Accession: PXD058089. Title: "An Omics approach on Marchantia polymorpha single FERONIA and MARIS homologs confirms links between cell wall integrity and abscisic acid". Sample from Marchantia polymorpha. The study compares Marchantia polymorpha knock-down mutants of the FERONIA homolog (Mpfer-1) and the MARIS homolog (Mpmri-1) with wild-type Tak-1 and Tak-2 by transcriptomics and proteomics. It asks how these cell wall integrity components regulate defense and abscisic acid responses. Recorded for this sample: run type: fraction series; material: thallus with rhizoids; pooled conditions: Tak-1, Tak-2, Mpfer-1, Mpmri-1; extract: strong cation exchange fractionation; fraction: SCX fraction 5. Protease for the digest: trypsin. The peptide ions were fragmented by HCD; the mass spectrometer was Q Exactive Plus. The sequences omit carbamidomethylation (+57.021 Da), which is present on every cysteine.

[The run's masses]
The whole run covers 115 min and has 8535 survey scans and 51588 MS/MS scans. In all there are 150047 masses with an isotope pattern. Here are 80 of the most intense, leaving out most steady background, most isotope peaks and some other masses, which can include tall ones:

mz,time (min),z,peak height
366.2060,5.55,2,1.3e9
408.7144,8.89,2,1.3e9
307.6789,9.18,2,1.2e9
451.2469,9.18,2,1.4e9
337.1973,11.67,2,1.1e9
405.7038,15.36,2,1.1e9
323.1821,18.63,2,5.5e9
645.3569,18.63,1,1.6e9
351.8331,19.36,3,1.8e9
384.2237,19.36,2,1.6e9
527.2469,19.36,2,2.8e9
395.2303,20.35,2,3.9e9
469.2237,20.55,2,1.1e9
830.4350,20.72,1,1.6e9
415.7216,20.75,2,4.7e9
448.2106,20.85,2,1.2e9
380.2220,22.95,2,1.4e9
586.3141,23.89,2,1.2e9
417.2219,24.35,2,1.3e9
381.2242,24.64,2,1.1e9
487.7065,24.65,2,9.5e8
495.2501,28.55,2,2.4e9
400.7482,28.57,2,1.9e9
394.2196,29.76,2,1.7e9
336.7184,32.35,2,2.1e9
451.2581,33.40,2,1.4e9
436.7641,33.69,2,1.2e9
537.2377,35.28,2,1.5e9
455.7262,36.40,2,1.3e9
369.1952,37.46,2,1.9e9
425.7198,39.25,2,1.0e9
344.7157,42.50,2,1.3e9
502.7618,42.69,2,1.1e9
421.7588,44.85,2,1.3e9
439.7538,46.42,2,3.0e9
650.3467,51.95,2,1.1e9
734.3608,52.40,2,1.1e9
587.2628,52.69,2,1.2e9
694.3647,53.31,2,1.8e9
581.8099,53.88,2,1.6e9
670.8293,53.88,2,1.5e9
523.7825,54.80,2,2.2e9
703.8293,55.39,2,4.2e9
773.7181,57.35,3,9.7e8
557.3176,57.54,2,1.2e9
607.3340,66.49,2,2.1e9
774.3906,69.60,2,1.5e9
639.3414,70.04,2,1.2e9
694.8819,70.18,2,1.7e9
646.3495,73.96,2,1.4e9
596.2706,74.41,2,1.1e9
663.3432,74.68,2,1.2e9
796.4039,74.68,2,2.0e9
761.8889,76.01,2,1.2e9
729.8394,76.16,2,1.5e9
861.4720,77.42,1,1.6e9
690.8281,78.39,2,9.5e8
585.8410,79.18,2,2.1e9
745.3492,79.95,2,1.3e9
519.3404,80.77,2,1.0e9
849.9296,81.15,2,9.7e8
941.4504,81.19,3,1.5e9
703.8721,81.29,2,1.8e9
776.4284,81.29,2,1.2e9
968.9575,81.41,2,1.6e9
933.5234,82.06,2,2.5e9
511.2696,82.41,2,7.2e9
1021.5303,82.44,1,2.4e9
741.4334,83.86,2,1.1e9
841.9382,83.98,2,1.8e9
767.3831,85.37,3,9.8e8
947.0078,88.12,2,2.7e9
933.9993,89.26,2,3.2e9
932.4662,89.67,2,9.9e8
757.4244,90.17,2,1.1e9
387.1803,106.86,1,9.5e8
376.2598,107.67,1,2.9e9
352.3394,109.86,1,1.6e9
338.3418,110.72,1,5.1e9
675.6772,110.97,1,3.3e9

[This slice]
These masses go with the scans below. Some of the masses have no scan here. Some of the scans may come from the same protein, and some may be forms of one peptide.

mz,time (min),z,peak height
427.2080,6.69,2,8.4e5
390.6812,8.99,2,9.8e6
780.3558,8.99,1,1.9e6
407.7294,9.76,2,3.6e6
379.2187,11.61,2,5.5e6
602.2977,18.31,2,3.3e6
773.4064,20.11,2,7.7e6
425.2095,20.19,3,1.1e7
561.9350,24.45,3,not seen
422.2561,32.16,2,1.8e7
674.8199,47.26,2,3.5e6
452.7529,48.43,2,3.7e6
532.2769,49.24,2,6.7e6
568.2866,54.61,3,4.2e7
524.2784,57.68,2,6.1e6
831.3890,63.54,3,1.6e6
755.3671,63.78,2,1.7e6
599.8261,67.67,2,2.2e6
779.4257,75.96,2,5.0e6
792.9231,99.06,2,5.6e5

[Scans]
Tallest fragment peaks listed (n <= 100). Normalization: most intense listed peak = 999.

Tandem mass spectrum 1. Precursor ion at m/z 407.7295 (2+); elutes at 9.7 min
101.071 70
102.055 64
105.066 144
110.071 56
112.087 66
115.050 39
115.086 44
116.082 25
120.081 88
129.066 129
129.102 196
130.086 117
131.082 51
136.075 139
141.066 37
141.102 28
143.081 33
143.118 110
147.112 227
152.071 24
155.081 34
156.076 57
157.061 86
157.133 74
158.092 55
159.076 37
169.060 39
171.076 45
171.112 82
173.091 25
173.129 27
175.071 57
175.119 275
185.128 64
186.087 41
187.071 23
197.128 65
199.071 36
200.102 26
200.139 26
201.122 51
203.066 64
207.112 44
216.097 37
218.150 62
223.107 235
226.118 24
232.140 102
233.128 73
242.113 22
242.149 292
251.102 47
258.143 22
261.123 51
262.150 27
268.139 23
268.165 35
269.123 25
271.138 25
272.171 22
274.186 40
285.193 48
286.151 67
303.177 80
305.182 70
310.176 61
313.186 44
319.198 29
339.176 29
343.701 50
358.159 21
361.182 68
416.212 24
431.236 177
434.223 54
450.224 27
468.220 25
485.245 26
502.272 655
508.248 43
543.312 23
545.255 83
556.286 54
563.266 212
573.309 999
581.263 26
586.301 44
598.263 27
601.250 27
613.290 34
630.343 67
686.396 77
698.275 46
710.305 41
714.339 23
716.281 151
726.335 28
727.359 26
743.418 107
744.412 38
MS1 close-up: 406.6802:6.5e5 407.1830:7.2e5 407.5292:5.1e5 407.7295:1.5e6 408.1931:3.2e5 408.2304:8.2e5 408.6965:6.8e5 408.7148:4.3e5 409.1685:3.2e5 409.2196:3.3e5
Sequences that fit: {"AGLAAQQR": "99%"}
Fragment matches: y1 = 175.119 | y2 = 303.177 | y3 = 431.236 | y4 = 502.272 | y5 = 573.309 | y6 = 686.396 | y6^2 = 343.701 | y7 = 743.418 | b2 = 129.066 | b3 = 242.149 | b4 = 313.186 | y1-NH3 = 158.092 | y2-NH3 = 286.151 | y4-NH3 = 485.245 | y5-NH3 = 556.286 | a2 = 101.071 | a4 = 285.193 | internal AAQ = 271.138 | imm(R-NH3) = 112.087

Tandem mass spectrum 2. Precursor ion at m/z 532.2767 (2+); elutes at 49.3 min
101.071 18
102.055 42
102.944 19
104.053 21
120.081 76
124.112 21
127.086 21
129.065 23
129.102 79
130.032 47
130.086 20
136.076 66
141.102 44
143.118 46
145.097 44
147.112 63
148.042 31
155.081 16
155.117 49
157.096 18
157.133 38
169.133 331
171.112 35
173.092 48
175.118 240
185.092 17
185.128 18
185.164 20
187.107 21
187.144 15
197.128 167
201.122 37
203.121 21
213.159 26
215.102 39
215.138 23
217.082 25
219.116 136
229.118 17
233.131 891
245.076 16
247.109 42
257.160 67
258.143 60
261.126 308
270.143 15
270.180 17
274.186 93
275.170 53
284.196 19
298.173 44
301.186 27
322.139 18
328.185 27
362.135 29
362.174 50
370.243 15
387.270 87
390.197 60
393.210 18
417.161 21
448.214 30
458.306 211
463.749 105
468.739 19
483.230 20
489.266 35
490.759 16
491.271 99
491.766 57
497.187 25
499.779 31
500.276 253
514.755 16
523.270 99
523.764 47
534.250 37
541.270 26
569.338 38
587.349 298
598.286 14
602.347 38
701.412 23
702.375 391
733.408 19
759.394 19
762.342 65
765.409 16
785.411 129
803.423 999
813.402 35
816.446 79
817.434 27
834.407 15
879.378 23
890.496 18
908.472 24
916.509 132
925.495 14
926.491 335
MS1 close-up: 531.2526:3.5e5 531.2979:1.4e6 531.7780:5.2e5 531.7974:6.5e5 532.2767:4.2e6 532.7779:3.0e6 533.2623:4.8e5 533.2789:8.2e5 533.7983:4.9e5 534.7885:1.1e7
Sequences that fit: {"M[Oxidation]LTDEALVR": "99%"}
Fragment matches: y1 = 175.118 | y2 = 274.186 | y3 = 387.270 | y4 = 458.306 | y5 = 587.349 | y6 = 702.375 | y7 = 803.423 | y8 = 916.509 | b2 = 261.126 | b3 = 362.174 | y2-NH3 = 257.160 | y3-NH3 = 370.243 | y5-H2O = 569.338 | y7-H2O = 785.411 | y7-H2O^2 = 393.210 | b2-CH4SO = 197.128 | b3-CH4SO = 298.173 | a2 = 233.131 | precursor-CH4SO^2 = 500.276 | precursor-H2O^2 = 523.270 | precursor-NH3^2 = 523.764 | internal AL-CO = 157.133 | internal AL = 185.128 | internal LV-CO = 185.164 | internal LT-CO = 187.144 | internal LV = 213.159 | internal LT = 215.138 | internal TD = 217.082 | internal DE = 245.076 | internal ALV = 284.196 | internal TDEA = 417.161 | imm(E) = 102.055 | imm(M) = 104.053

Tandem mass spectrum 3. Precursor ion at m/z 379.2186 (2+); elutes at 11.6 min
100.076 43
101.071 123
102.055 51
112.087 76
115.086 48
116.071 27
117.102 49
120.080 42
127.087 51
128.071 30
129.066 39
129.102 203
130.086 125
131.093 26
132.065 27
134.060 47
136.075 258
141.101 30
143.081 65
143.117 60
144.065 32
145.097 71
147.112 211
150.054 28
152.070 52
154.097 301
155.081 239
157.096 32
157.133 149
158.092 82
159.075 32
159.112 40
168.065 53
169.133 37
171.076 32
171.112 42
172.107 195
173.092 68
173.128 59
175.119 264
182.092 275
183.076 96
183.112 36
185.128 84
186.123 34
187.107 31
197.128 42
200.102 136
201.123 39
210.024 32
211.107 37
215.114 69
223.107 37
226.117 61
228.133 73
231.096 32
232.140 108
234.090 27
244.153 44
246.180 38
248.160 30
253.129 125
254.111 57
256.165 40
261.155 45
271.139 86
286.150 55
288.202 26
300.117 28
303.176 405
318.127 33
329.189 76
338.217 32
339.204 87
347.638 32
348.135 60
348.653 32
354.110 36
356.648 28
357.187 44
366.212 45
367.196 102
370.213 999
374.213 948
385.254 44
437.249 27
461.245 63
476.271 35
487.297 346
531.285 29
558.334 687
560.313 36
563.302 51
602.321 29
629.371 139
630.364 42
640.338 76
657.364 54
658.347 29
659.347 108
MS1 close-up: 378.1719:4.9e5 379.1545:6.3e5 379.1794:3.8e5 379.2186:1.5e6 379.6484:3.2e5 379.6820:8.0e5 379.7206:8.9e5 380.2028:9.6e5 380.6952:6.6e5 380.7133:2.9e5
Sequences that fit: {"QAALAAGR": "99%"}
Fragment matches: y1 = 175.119 | y2 = 232.140 | y3 = 303.176 | y4 = 374.213 | y5 = 487.297 | y5^2 = 244.153 | y6 = 558.334 | y7 = 629.371 | b2 = 200.102 | b3 = 271.139 | y1-NH3 = 158.092 | y2-NH3 = 215.114 | y3-NH3 = 286.150 | y4-NH3 = 357.187 | b2-H2O = 182.092 | b2-NH3 = 183.076 | b3-H2O = 253.129 | b3-NH3 = 254.111 | b4-H2O = 366.212 | b4-NH3 = 367.196 | b5-H2O = 437.249 | a1 = 101.071 | a2 = 172.107 | precursor-H2O^2 = 370.213 | internal AA-CO = 115.086 | internal AG = 129.066 | internal AA = 143.081 | internal AL-CO = 157.133 | internal AL = 185.128 | internal AAL = 256.165 | imm(R-NH3) = 112.087

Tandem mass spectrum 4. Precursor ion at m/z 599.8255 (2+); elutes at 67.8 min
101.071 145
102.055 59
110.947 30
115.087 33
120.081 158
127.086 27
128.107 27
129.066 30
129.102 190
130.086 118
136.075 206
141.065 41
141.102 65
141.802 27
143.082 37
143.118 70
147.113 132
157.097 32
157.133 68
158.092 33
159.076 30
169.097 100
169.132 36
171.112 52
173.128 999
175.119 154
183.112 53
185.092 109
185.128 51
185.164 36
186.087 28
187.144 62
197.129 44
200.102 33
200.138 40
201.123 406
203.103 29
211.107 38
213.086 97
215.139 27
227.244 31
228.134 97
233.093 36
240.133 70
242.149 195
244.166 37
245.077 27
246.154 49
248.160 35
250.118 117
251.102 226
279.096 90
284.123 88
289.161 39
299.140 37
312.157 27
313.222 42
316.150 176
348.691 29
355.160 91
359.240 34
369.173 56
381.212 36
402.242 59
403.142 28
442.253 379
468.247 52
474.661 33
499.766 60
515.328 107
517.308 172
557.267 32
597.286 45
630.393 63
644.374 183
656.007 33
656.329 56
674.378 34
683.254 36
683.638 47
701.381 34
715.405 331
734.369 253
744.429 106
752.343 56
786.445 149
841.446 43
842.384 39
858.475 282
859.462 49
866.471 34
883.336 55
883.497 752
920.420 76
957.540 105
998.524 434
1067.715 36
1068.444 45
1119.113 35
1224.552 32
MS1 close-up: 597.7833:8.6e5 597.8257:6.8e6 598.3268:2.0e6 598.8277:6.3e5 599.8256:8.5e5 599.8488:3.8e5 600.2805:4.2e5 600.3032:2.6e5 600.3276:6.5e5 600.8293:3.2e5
Sequences that fit: {"TVDPAAELINR": "99%"}
Fragment matches: y1 = 175.119 | y2 = 289.161 | y3 = 402.242 | y4 = 515.328 | y5 = 644.374 | y6 = 715.405 | y7 = 786.445 | y8 = 883.497 | y8^2 = 442.253 | y9 = 998.524 | y9^2 = 499.766 | b2 = 201.123 | b3 = 316.150 | y1-NH3 = 158.092 | y8-NH3 = 866.471 | b2-H2O = 183.112 | a2 = 173.128 | internal AA-CO = 115.087 | internal PA-CO = 141.102 | internal AA = 143.082 | internal PA = 169.097 | internal DP-CO = 185.092 | internal IN-CO = 200.138 | internal DP = 213.086 | internal IN = 228.134 | internal PAA = 240.133 | internal DPA = 284.123 | internal VDP = 312.157 | internal DPAA = 355.160 | imm(E) = 102.055
Probably co-isolated: AGLVNNLGTIAR (2+, m/z 599.85): b2 = 129.066 | b3 = 242.149 | y2 = 246.154 | y3 = 359.240 | y5 = 517.308 | y6 = 630.393 | y8 = 858.475 | y9 = 957.540

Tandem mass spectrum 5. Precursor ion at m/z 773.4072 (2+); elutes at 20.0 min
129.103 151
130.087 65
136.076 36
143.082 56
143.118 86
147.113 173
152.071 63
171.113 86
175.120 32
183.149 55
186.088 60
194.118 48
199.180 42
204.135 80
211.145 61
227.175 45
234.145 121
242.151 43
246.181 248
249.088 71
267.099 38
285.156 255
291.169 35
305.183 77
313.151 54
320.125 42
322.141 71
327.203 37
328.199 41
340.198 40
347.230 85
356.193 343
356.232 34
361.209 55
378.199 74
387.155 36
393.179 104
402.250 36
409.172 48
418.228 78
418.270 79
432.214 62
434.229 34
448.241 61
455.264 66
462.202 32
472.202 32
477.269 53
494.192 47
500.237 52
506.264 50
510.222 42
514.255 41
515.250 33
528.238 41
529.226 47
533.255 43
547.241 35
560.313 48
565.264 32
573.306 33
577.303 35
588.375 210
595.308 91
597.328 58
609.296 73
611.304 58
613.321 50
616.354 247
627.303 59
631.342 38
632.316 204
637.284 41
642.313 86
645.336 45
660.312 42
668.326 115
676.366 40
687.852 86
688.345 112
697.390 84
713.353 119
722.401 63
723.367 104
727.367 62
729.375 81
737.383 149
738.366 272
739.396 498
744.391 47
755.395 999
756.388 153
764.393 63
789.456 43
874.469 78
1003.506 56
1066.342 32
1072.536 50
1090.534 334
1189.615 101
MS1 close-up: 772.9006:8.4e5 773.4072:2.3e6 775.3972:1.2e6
Sequences that fit: {"AVNAVSETPNKETGK picked at isotope +1": "90%"}
Fragment matches: y1 = 147.113 | y2 = 204.135 | y3 = 305.183 | y4 = 434.229 | y6 = 676.366 | y8 = 874.469 | y9 = 1003.506 | y10 = 1090.534 | y11 = 1189.615 | y11^2 = 595.308 | y13^2 = 687.852 | y14^2 = 737.383 | b2 = 171.113 | b3 = 285.156 | b4 = 356.193 | b5 = 455.264 | y1-H2O = 129.103 | y1-NH3 = 130.087 | y7-NH3 = 756.388 | y10-H2O = 1072.536 | a2 = 143.118 | a4 = 328.199 | precursor-NH3^2 = 764.393 | internal TPN = 313.151 | internal PNK = 340.198

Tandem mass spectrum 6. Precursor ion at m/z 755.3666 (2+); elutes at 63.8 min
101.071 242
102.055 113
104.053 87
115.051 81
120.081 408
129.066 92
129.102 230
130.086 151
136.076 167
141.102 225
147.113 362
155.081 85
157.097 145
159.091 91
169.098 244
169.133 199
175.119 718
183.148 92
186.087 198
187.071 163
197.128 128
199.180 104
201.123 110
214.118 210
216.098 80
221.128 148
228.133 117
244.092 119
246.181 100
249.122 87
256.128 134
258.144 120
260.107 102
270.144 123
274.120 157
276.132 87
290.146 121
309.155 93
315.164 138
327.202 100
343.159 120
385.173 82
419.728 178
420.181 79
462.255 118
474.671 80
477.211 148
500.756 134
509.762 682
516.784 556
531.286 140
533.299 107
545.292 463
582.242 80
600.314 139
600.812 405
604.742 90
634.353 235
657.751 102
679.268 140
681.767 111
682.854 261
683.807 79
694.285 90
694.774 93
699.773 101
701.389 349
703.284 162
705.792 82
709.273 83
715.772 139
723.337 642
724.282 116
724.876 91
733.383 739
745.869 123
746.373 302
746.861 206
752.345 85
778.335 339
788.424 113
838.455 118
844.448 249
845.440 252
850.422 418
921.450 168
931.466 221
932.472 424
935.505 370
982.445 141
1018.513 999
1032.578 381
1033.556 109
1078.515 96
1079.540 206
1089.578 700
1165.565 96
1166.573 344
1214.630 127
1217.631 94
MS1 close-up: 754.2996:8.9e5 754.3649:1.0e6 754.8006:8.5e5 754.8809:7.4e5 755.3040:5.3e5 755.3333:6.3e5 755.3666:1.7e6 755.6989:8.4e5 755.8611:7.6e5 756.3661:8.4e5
Sequences that fit: {"VGGESFSGPIDSVEK picked at isotope +2": "70%", "something else": "30%"}
Fragment matches: y1 = 147.113 | y4 = 462.255 | y8 = 844.448 | y11 = 1165.565 | b2 = 157.097 | b3 = 214.118 | b4 = 343.159 | b10 = 931.466 | y1-NH3 = 130.086 | y2-H2O = 258.144 | a2 = 129.102 | a4 = 315.164 | precursor-NH3^2 = 745.869 | imm(E) = 102.055 | imm(F) = 120.081 | precursor-NH3^2 iso1 = 746.373 | b10 iso1 = 932.472 | y11 iso1 = 1166.573

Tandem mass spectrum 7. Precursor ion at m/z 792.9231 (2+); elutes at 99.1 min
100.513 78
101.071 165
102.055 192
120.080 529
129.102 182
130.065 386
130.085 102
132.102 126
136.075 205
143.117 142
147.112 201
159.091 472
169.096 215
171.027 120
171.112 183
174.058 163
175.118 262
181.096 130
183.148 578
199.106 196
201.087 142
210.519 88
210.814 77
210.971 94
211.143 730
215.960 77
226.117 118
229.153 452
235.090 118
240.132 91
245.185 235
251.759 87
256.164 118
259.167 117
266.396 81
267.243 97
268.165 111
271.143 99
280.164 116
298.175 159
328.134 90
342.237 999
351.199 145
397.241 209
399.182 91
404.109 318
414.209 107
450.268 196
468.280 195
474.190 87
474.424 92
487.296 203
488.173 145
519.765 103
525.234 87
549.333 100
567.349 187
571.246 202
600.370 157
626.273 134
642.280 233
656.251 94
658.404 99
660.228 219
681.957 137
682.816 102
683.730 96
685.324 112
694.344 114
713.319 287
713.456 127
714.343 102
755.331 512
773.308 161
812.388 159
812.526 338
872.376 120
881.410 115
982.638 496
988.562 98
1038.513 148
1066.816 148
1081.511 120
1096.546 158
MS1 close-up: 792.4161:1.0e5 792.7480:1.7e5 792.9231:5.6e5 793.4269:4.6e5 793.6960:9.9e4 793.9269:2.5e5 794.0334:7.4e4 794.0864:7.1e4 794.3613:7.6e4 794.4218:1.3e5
Sequences that fit: {"[Acetyl]-MDDAQGIVLLALQR": "90%"}
Fragment matches: y1 = 175.118 | y4 = 487.296 | y5 = 600.370 | y6 = 713.456 | y7 = 812.526 | y9 = 982.638 | b1 = 174.058 | b3 = 404.109 | b6 = 660.228 | b7 = 773.308 | b8 = 872.376 | b10-NH3 = 1081.511 | imm(Q) = 101.071

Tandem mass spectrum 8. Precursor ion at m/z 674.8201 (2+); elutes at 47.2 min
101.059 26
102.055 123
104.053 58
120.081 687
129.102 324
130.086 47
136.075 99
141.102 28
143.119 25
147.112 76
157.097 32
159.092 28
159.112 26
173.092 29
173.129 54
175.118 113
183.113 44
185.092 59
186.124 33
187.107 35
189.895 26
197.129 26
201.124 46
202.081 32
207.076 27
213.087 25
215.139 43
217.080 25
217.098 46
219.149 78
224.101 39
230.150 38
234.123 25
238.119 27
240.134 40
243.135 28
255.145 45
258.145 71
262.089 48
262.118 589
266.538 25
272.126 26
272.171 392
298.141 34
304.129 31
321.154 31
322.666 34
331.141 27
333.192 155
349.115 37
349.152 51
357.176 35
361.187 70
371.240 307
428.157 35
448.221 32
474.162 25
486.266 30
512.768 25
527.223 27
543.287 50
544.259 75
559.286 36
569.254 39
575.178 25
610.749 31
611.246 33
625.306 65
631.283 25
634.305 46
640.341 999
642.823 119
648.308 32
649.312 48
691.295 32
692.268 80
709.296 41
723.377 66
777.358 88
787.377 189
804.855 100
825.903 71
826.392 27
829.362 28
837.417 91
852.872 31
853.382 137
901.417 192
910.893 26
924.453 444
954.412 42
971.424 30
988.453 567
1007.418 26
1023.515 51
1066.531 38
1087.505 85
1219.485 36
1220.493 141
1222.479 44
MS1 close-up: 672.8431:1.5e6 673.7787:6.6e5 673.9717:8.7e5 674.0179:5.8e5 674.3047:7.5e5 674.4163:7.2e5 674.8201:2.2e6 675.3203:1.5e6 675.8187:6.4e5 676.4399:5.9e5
Sequences that fit: {"GGFVSNM[Oxidation]PGDVPR": "99%"}
Fragment matches: y1 = 175.118 | y2 = 272.171 | y3 = 371.240 | y4 = 486.266 | y5 = 543.287 | y6 = 640.341 | y7 = 787.377 | y8 = 901.417 | y9 = 988.453 | y10^2 = 544.259 | b3 = 262.118 | b4 = 361.187 | b5 = 448.221 | b7 = 709.296 | y2-NH3 = 255.145 | y7-CH4SO = 723.377 | y8-CH4SO = 837.417 | y9-CH4SO = 924.453 | y9-NH3 = 971.424 | y10-CH4SO = 1023.515 | b7-NH3 = 692.268 | a3 = 234.123 | a4 = 333.192 | precursor-CH4SO^2 = 642.823 | internal VS-CO = 159.112 | internal VS = 187.107 | internal VP = 197.129 | internal SN = 202.081 | internal GDV = 272.126 | internal SNM[Oxidation] = 349.115 | imm(M) = 104.053 | imm(F) = 120.081

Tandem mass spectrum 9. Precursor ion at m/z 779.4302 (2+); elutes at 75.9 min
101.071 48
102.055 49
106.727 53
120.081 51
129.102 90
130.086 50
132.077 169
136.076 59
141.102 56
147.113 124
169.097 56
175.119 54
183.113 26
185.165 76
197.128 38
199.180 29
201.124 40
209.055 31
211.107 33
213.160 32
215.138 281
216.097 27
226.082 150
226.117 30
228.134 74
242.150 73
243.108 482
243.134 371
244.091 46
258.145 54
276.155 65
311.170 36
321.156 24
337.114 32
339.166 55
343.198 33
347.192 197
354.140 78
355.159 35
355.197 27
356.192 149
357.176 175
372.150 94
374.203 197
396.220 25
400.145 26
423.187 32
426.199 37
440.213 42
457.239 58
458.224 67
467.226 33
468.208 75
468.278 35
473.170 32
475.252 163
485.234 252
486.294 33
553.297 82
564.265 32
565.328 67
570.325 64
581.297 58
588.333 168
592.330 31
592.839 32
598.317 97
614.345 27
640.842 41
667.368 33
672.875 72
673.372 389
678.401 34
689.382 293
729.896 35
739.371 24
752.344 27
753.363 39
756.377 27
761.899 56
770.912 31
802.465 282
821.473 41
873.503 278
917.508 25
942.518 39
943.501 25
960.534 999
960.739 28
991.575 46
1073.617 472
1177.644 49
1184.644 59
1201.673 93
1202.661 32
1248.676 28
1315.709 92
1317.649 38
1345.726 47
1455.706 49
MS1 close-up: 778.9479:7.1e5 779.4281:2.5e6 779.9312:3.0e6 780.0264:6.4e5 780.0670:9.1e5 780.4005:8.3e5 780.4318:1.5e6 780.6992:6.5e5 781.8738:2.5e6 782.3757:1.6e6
Sequences that fit: {"LENQLSALTLQAEK": "99%"}
Fragment matches: y1 = 147.113 | y2 = 276.155 | y3 = 347.192 | y4 = 475.252 | y5 = 588.333 | y6 = 689.382 | y7 = 802.465 | y8 = 873.503 | y9 = 960.534 | y10 = 1073.617 | y11 = 1201.673 | y12 = 1315.709 | b2 = 243.134 | b3 = 357.176 | b4 = 485.234 | b5 = 598.317 | y1-H2O = 129.102 | y1-NH3 = 130.086 | y2-H2O = 258.145 | y4-H2O = 457.239 | y4-NH3 = 458.224 | y5-H2O = 570.325 | y9-H2O = 942.518 | y9-NH3 = 943.501 | y11-NH3 = 1184.644 | y11-H2O^2 = 592.330 | b3-H2O = 339.166 | b4-H2O = 467.226 | b4-NH3 = 468.208 | b5-NH3 = 581.297 | a2 = 215.138 | precursor-NH3^2 = 770.912 | internal LS-H2O = 183.113 | internal LS = 201.124 | internal EN-CO = 216.097 | internal EN-H2O = 226.082 | internal QL = 242.150 | internal NQ = 243.108 | internal EN = 244.091 | internal TLQ = 343.198 | internal ENQ-H2O = 354.140 | internal NQL = 356.192 | internal ENQ = 372.150 | imm(Q) = 101.071 | imm(E) = 102.055

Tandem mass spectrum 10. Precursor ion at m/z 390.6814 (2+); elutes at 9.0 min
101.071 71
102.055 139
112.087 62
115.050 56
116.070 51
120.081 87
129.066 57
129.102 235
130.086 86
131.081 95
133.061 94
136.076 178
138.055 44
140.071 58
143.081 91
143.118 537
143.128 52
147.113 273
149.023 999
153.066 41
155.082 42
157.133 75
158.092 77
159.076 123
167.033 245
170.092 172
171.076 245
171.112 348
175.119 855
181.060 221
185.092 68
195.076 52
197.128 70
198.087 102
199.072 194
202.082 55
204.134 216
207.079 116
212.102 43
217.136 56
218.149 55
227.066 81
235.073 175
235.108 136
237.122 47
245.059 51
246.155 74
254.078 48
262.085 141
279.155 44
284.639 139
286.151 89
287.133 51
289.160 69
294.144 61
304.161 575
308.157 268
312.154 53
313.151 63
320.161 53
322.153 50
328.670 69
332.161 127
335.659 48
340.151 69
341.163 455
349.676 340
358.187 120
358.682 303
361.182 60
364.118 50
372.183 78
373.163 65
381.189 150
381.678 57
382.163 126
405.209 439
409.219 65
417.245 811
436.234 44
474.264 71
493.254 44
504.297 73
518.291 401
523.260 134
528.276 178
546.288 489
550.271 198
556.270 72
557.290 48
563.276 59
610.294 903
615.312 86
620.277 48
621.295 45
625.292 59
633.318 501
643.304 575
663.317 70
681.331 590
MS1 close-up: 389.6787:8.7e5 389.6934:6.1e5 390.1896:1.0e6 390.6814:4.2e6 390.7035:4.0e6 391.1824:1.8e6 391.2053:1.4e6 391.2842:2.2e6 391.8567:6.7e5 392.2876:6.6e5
Sequences that fit: {"M[Oxidation]SEAQAK": "98%"}
Fragment matches: y1 = 147.113 | y2 = 218.149 | y4 = 417.245 | y5 = 546.288 | y6 = 633.318 | b2 = 235.073 | b3 = 364.118 | y1-H2O = 129.102 | y1-NH3 = 130.086 | y5-H2O = 528.276 | y6-H2O = 615.312 | y6-H2O^2 = 308.157 | b2-CH4SO = 171.076 | a2 = 207.079 | precursor-CH4SO^2 = 358.682 | precursor-H2O^2 = 381.678 | precursor-NH3^2 = 382.163 | imm(Q) = 101.071 | imm(E) = 102.055
Probably co-isolated: VASNYAR (2+, m/z 390.70): b2 = 171.112 | y1 = 175.119 | y2 = 246.155 | y3 = 409.219 | y4 = 523.260 | y5 = 610.294 | y6 = 681.331

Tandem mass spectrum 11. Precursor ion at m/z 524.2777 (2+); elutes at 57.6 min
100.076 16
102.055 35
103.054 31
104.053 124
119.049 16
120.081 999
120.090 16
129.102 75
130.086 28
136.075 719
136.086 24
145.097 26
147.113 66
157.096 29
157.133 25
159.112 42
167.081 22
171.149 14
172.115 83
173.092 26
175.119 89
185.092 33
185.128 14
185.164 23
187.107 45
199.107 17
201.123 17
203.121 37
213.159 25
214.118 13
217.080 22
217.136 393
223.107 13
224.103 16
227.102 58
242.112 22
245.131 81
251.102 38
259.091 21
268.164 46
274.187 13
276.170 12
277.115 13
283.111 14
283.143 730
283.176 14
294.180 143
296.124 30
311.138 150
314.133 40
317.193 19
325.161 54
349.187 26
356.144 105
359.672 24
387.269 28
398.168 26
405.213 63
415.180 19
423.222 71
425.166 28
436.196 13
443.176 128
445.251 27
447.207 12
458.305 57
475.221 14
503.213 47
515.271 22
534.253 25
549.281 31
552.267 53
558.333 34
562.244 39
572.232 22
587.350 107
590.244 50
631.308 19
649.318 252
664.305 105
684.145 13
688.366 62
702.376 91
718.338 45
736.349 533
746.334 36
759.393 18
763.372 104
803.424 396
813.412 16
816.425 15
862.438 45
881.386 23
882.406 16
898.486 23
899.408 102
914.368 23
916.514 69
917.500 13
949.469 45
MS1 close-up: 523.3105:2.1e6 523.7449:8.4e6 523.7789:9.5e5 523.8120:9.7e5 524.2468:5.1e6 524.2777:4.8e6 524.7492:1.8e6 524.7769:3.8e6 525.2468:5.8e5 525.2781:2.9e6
Compared with scan 2, the neutral mass is about 16.00 Da lighter. Shared peaks include scan 2's y1, y2, y3, y4, y5, y6, y7 and y8. Moved by the same mass: that scan's b2 to 245.131.
Sequences that fit: {"MLTDEALVR": "99%"}
Fragment matches: y1 = 175.119 | y2 = 274.187 | y3 = 387.269 | y4 = 458.305 | y5 = 587.350 | y5^2 = 294.180 | y6 = 702.376 | y7 = 803.424 | y8 = 916.514 | b2 = 245.131 | b5 = 590.244 | y8-H2O = 898.486 | b5-H2O = 572.232 | a2 = 217.136 | precursor-H2O^2 = 515.271 | imm(E) = 102.055 | imm(M) = 104.053
Probably co-isolated: FYSPEEFK (2+, m/z 523.74): y1 = 147.113 | b2 = 311.138 | b3 = 398.168 | y3 = 423.222 | y4 = 552.267 | y5 = 649.318 | y6 = 736.349 | y7 = 899.408

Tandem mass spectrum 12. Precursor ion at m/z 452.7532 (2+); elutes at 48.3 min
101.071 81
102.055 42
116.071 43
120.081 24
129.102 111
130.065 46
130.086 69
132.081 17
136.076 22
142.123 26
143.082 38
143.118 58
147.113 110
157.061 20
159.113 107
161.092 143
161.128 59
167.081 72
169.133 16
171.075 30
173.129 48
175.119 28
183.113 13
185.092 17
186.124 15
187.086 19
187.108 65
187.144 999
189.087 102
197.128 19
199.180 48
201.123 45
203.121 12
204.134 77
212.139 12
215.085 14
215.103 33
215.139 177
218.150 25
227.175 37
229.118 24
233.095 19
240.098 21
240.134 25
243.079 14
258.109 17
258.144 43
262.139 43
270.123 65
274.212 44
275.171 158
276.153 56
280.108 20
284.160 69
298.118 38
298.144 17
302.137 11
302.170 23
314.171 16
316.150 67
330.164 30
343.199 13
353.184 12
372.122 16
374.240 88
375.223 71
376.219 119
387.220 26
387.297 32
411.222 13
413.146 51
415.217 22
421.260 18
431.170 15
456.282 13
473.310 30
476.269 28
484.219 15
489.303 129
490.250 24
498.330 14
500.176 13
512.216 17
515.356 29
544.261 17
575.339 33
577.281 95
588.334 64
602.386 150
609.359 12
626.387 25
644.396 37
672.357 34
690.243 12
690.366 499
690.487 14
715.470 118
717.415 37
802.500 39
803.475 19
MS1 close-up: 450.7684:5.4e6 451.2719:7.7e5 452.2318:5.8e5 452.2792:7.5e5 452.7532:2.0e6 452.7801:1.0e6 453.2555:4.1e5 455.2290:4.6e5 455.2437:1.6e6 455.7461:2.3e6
Sequences that fit: {"TILSDVEK": "99%"}
Fragment matches: y1 = 147.113 | y2 = 276.153 | y3 = 375.223 | y4 = 490.250 | y5 = 577.281 | y6 = 690.366 | b2 = 215.139 | y1-H2O = 129.102 | y1-NH3 = 130.086 | y2-H2O = 258.144 | y6-H2O = 672.357 | b2-H2O = 197.128 | a2 = 187.144 | internal SDV = 302.137 | internal LSD = 316.150 | internal LSDV = 415.217 | imm(E) = 102.055
Probably co-isolated: TSLLITGAK (2+, m/z 452.28): b2 = 189.087 | y2 = 218.150 | y3 = 275.171 | b3 = 302.170 | y4 = 376.219 | y5 = 489.303 | y6 = 602.386 | y7 = 715.470 | y8 = 802.500

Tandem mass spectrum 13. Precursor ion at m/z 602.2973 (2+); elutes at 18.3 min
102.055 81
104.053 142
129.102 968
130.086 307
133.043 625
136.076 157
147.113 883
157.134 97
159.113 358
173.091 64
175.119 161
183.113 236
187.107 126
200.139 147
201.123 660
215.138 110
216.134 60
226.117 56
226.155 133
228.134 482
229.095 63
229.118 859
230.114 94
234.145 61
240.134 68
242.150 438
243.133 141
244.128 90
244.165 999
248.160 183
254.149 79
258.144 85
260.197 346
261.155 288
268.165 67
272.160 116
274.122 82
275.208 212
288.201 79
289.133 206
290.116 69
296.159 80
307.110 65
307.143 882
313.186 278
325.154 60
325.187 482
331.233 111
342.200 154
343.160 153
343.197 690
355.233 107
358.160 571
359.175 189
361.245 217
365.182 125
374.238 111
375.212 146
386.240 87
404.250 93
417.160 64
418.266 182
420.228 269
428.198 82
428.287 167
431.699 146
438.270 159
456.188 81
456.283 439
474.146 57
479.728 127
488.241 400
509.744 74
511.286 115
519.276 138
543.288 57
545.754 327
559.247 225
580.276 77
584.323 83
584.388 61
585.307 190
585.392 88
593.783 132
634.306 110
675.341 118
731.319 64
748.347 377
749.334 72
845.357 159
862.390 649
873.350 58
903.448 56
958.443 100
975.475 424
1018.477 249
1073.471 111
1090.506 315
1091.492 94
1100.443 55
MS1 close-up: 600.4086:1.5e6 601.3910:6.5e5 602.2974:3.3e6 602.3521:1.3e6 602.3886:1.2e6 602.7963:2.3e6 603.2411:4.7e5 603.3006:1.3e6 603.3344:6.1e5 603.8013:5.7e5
Sequences that fit: {"LDLNNDDEKK": "99%"}
Fragment matches: y1 = 147.113 | y2 = 275.208 | y3 = 404.250 | y4 = 519.276 | y5 = 634.306 | y6 = 748.347 | y7 = 862.390 | y7^2 = 431.699 | y8 = 975.475 | y8^2 = 488.241 | y9 = 1090.506 | y9^2 = 545.754 | b2 = 229.118 | b3 = 342.200 | y1-H2O = 129.102 | y1-NH3 = 130.086 | y3-H2O = 386.240 | y6-NH3 = 731.319 | y7-NH3 = 845.357 | y8-NH3 = 958.443 | y8-NH3^2 = 479.728 | y9-NH3 = 1073.471 | a2 = 201.123 | precursor-NH3^2 = 593.783 | internal DLN = 343.160 | internal NDDE = 474.146 | imm(E) = 102.055

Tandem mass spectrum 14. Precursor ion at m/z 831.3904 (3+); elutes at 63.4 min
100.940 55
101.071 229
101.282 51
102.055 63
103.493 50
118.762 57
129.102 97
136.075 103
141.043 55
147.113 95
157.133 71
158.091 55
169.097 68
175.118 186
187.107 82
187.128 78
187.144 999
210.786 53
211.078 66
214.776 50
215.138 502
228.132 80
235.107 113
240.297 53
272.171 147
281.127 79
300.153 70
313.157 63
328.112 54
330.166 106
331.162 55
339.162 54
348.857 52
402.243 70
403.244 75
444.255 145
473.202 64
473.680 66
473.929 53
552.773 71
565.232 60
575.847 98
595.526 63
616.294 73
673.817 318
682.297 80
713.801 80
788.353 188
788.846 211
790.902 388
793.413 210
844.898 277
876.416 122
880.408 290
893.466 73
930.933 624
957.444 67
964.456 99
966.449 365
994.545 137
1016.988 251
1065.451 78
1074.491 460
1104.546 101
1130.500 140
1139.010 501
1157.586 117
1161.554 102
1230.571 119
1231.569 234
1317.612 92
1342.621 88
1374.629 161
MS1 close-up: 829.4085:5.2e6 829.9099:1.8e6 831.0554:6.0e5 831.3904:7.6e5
Sequences that fit: {"TLEDTATALNDSAAETSREENPR picked at isotope +1": "99%"}
Fragment matches: y1 = 175.118 | y2 = 272.171 | y12^2 = 673.817 | y14^2 = 788.353 | y15^2 = 844.898 | y16^2 = 880.408 | y17^2 = 930.933 | y18^2 = 966.449 | y19^2 = 1016.988 | y20^2 = 1074.491 | y21^2 = 1139.010 | b2 = 215.138 | b14 = 1374.629 | y1-NH3 = 158.091 | y18-H2O^2 = 957.444 | y21-NH3^2 = 1130.500 | a2 = 187.144 | internal LN = 228.132 | imm(E) = 102.055

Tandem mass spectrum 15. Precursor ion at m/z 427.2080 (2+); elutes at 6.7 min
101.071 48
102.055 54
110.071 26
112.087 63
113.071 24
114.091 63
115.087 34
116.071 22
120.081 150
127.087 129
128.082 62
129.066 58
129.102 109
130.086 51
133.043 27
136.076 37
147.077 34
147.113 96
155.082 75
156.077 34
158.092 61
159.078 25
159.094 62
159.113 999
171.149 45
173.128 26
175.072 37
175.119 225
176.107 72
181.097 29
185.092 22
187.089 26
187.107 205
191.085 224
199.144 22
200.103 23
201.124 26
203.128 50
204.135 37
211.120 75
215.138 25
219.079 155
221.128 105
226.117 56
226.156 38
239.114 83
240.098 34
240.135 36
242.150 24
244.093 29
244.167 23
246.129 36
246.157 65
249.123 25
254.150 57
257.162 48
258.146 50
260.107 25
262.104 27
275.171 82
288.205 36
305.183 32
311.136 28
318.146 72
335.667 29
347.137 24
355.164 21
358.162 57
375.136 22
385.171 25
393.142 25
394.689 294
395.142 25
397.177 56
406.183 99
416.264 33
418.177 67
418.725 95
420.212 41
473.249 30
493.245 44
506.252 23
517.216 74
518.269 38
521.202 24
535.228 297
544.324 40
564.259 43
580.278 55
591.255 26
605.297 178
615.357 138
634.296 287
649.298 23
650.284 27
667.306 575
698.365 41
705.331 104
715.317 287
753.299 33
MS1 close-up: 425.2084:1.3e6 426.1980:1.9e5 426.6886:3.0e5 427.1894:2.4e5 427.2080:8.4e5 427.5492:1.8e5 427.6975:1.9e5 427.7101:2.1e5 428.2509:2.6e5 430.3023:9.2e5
Sequences that fit: {"SVSSSMQK": "85%", "something else": "15%"}
Fragment matches: y1 = 147.113 | y2 = 275.171 | y4 = 493.245 | y5 = 580.278 | y6 = 667.306 | b2 = 187.107 | y1-H2O = 129.102 | y1-NH3 = 130.086 | y2-H2O = 257.162 | y2-NH3 = 258.146 | y6-H2O = 649.298 | y6-NH3 = 650.284 | a2 = 159.113 | internal SSS-H2O = 244.093 | internal SSS = 262.104 | internal SMQ = 347.137 | internal SSSM = 393.142 | imm(Q) = 101.071
Probably co-isolated: M[Oxidation]AVECAR (2+, m/z 426.69): y1 = 175.119 | b2 = 219.079 | y2 = 246.157 | b3 = 318.146 | y3 = 406.183 | y4 = 535.228 | y5 = 634.296 | y6 = 705.331

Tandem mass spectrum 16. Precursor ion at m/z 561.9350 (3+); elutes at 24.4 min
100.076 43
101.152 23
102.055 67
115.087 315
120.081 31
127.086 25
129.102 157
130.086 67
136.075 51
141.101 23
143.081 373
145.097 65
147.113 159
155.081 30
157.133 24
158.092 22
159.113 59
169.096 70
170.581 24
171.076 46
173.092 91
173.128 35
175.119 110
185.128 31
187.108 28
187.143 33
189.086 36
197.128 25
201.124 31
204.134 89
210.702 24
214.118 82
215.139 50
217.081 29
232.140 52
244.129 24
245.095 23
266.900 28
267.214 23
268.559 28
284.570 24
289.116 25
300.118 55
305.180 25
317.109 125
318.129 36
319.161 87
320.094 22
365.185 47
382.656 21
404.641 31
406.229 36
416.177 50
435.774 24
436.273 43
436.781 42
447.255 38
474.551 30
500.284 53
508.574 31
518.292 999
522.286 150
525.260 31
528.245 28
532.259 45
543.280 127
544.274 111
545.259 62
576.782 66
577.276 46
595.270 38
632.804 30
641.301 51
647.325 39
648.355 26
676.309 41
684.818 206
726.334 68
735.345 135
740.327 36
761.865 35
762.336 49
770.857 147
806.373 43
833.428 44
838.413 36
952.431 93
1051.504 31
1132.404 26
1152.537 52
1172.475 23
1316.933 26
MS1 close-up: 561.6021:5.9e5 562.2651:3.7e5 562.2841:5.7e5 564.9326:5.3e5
Sequences that fit: {"AAATSETVNDKTESMK picked at isotope +1": "99%"}
Fragment matches: y1 = 147.113 | y3 = 365.185 | y5 = 595.270 | y7 = 838.413 | y8 = 952.431 | y9 = 1051.504 | y10 = 1152.537 | y10^2 = 576.782 | y11^2 = 641.301 | y12^2 = 684.818 | y13^2 = 735.345 | y14^2 = 770.857 | y15^2 = 806.373 | b2 = 143.081 | b3 = 214.118 | y1-H2O = 129.102 | y1-NH3 = 130.086 | y5-H2O = 577.276 | y12-NH3^2 = 676.309 | y13-H2O^2 = 726.334 | y14-H2O^2 = 761.865 | y14-NH3^2 = 762.336 | a2 = 115.087 | internal AAT = 244.129 | internal TSE-H2O = 300.118 | internal TSE = 318.129 | imm(E) = 102.055

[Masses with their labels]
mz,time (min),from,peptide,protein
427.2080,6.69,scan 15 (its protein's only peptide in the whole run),SVSSSMQK,Metallo-beta-lactamase domain-containing protein (A0A176W875) (rests on one peptide)
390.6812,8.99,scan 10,M[Oxidation]SEAQAK,Small VCP/p97-interacting protein (A0A2R6X2U9)
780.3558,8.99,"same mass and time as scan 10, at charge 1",M[Oxidation]SEAQAK,Small VCP/p97-interacting protein (A0A2R6X2U9)
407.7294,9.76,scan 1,AGLAAQQR,Small VCP/p97-interacting protein (A0A2R6X2U9)
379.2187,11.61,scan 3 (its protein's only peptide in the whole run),QAALAAGR,Amine oxidase domain-containing protein (A0AAF6AK15) (rests on one peptide)
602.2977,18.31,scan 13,LDLNNDDEKK,Uncharacterized protein (A0A176WJL1)
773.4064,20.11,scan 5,AVNAVSETPNKETGK picked at isotope +1,Uncharacterized protein (A0A176WJL1)
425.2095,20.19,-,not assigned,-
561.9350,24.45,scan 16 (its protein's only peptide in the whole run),AAATSETVNDKTESMK picked at isotope +1,Uncharacterized protein (A0A176W940) (rests on one peptide)
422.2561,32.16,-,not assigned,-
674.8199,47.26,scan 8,GGFVSNM[Oxidation]PGDVPR,protein-serine/threonine phosphatase (A0A176WP33)
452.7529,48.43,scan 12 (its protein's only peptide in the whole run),TILSDVEK,Sphingomyelin synthase-like domain-containing protein (A0A176VZQ5) (rests on one peptide)
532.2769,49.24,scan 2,M[Oxidation]LTDEALVR,protein-serine/threonine phosphatase (A0A176WP33)
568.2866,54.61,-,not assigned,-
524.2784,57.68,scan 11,MLTDEALVR,protein-serine/threonine phosphatase (A0A176WP33)
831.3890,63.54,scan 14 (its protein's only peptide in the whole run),TLEDTATALNDSAAETSREENPR picked at isotope +1,Uncharacterized protein (A0A176W940) (rests on one peptide)
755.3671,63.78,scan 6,VGGESFSGPIDSVEK picked at isotope +2 (uncertain),"Coiled-coil domain-containing protein 22 homolog (A0AAF6BWY2), if the peptide is right"
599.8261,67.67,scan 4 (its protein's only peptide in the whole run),TVDPAAELINR,Uncharacterized protein (A0A176W940) (rests on one peptide)
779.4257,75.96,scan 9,LENQLSALTLQAEK,Coiled-coil domain-containing protein 22 homolog (A0AAF6BWY2)
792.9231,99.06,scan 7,[Acetyl]-MDDAQGIVLLALQR,Coiled-coil domain-containing protein 22 homolog (A0AAF6BWY2)

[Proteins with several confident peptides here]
- Scans 1 and 10: 2 peptides of Small VCP/p97-interacting protein (MARPO_0040s0100, A0A2R6X2U9). These scans cover residues 22-36 of its 75 residues.
- Scans 2, 8 and 11: 2 peptides of protein-serine/threonine phosphatase (AXG93_1054s1280, A0A176WP33). These scans cover residues 377-389 and 459-467 of its 481 residues.
- Scans 4, 14 and 16: 3 peptides of Uncharacterized protein (AXG93_1762s1000, A0A176W940). These scans cover residues 177-187, 255-277 and 1021-1036 of its 1317 residues.
- Scans 5 and 13: 2 peptides of Uncharacterized protein (AXG93_4123s1120, A0A176WJL1). These scans cover residues 291-305 and 357-366 of its 1008 residues.
- Scans 7 and 9: 2 peptides of Coiled-coil domain-containing protein 22 homolog (Mp_7g07010, A0AAF6BWY2). These scans cover residues 1-14 and 322-335 of its 623 residues. Scan 6 may belong here too.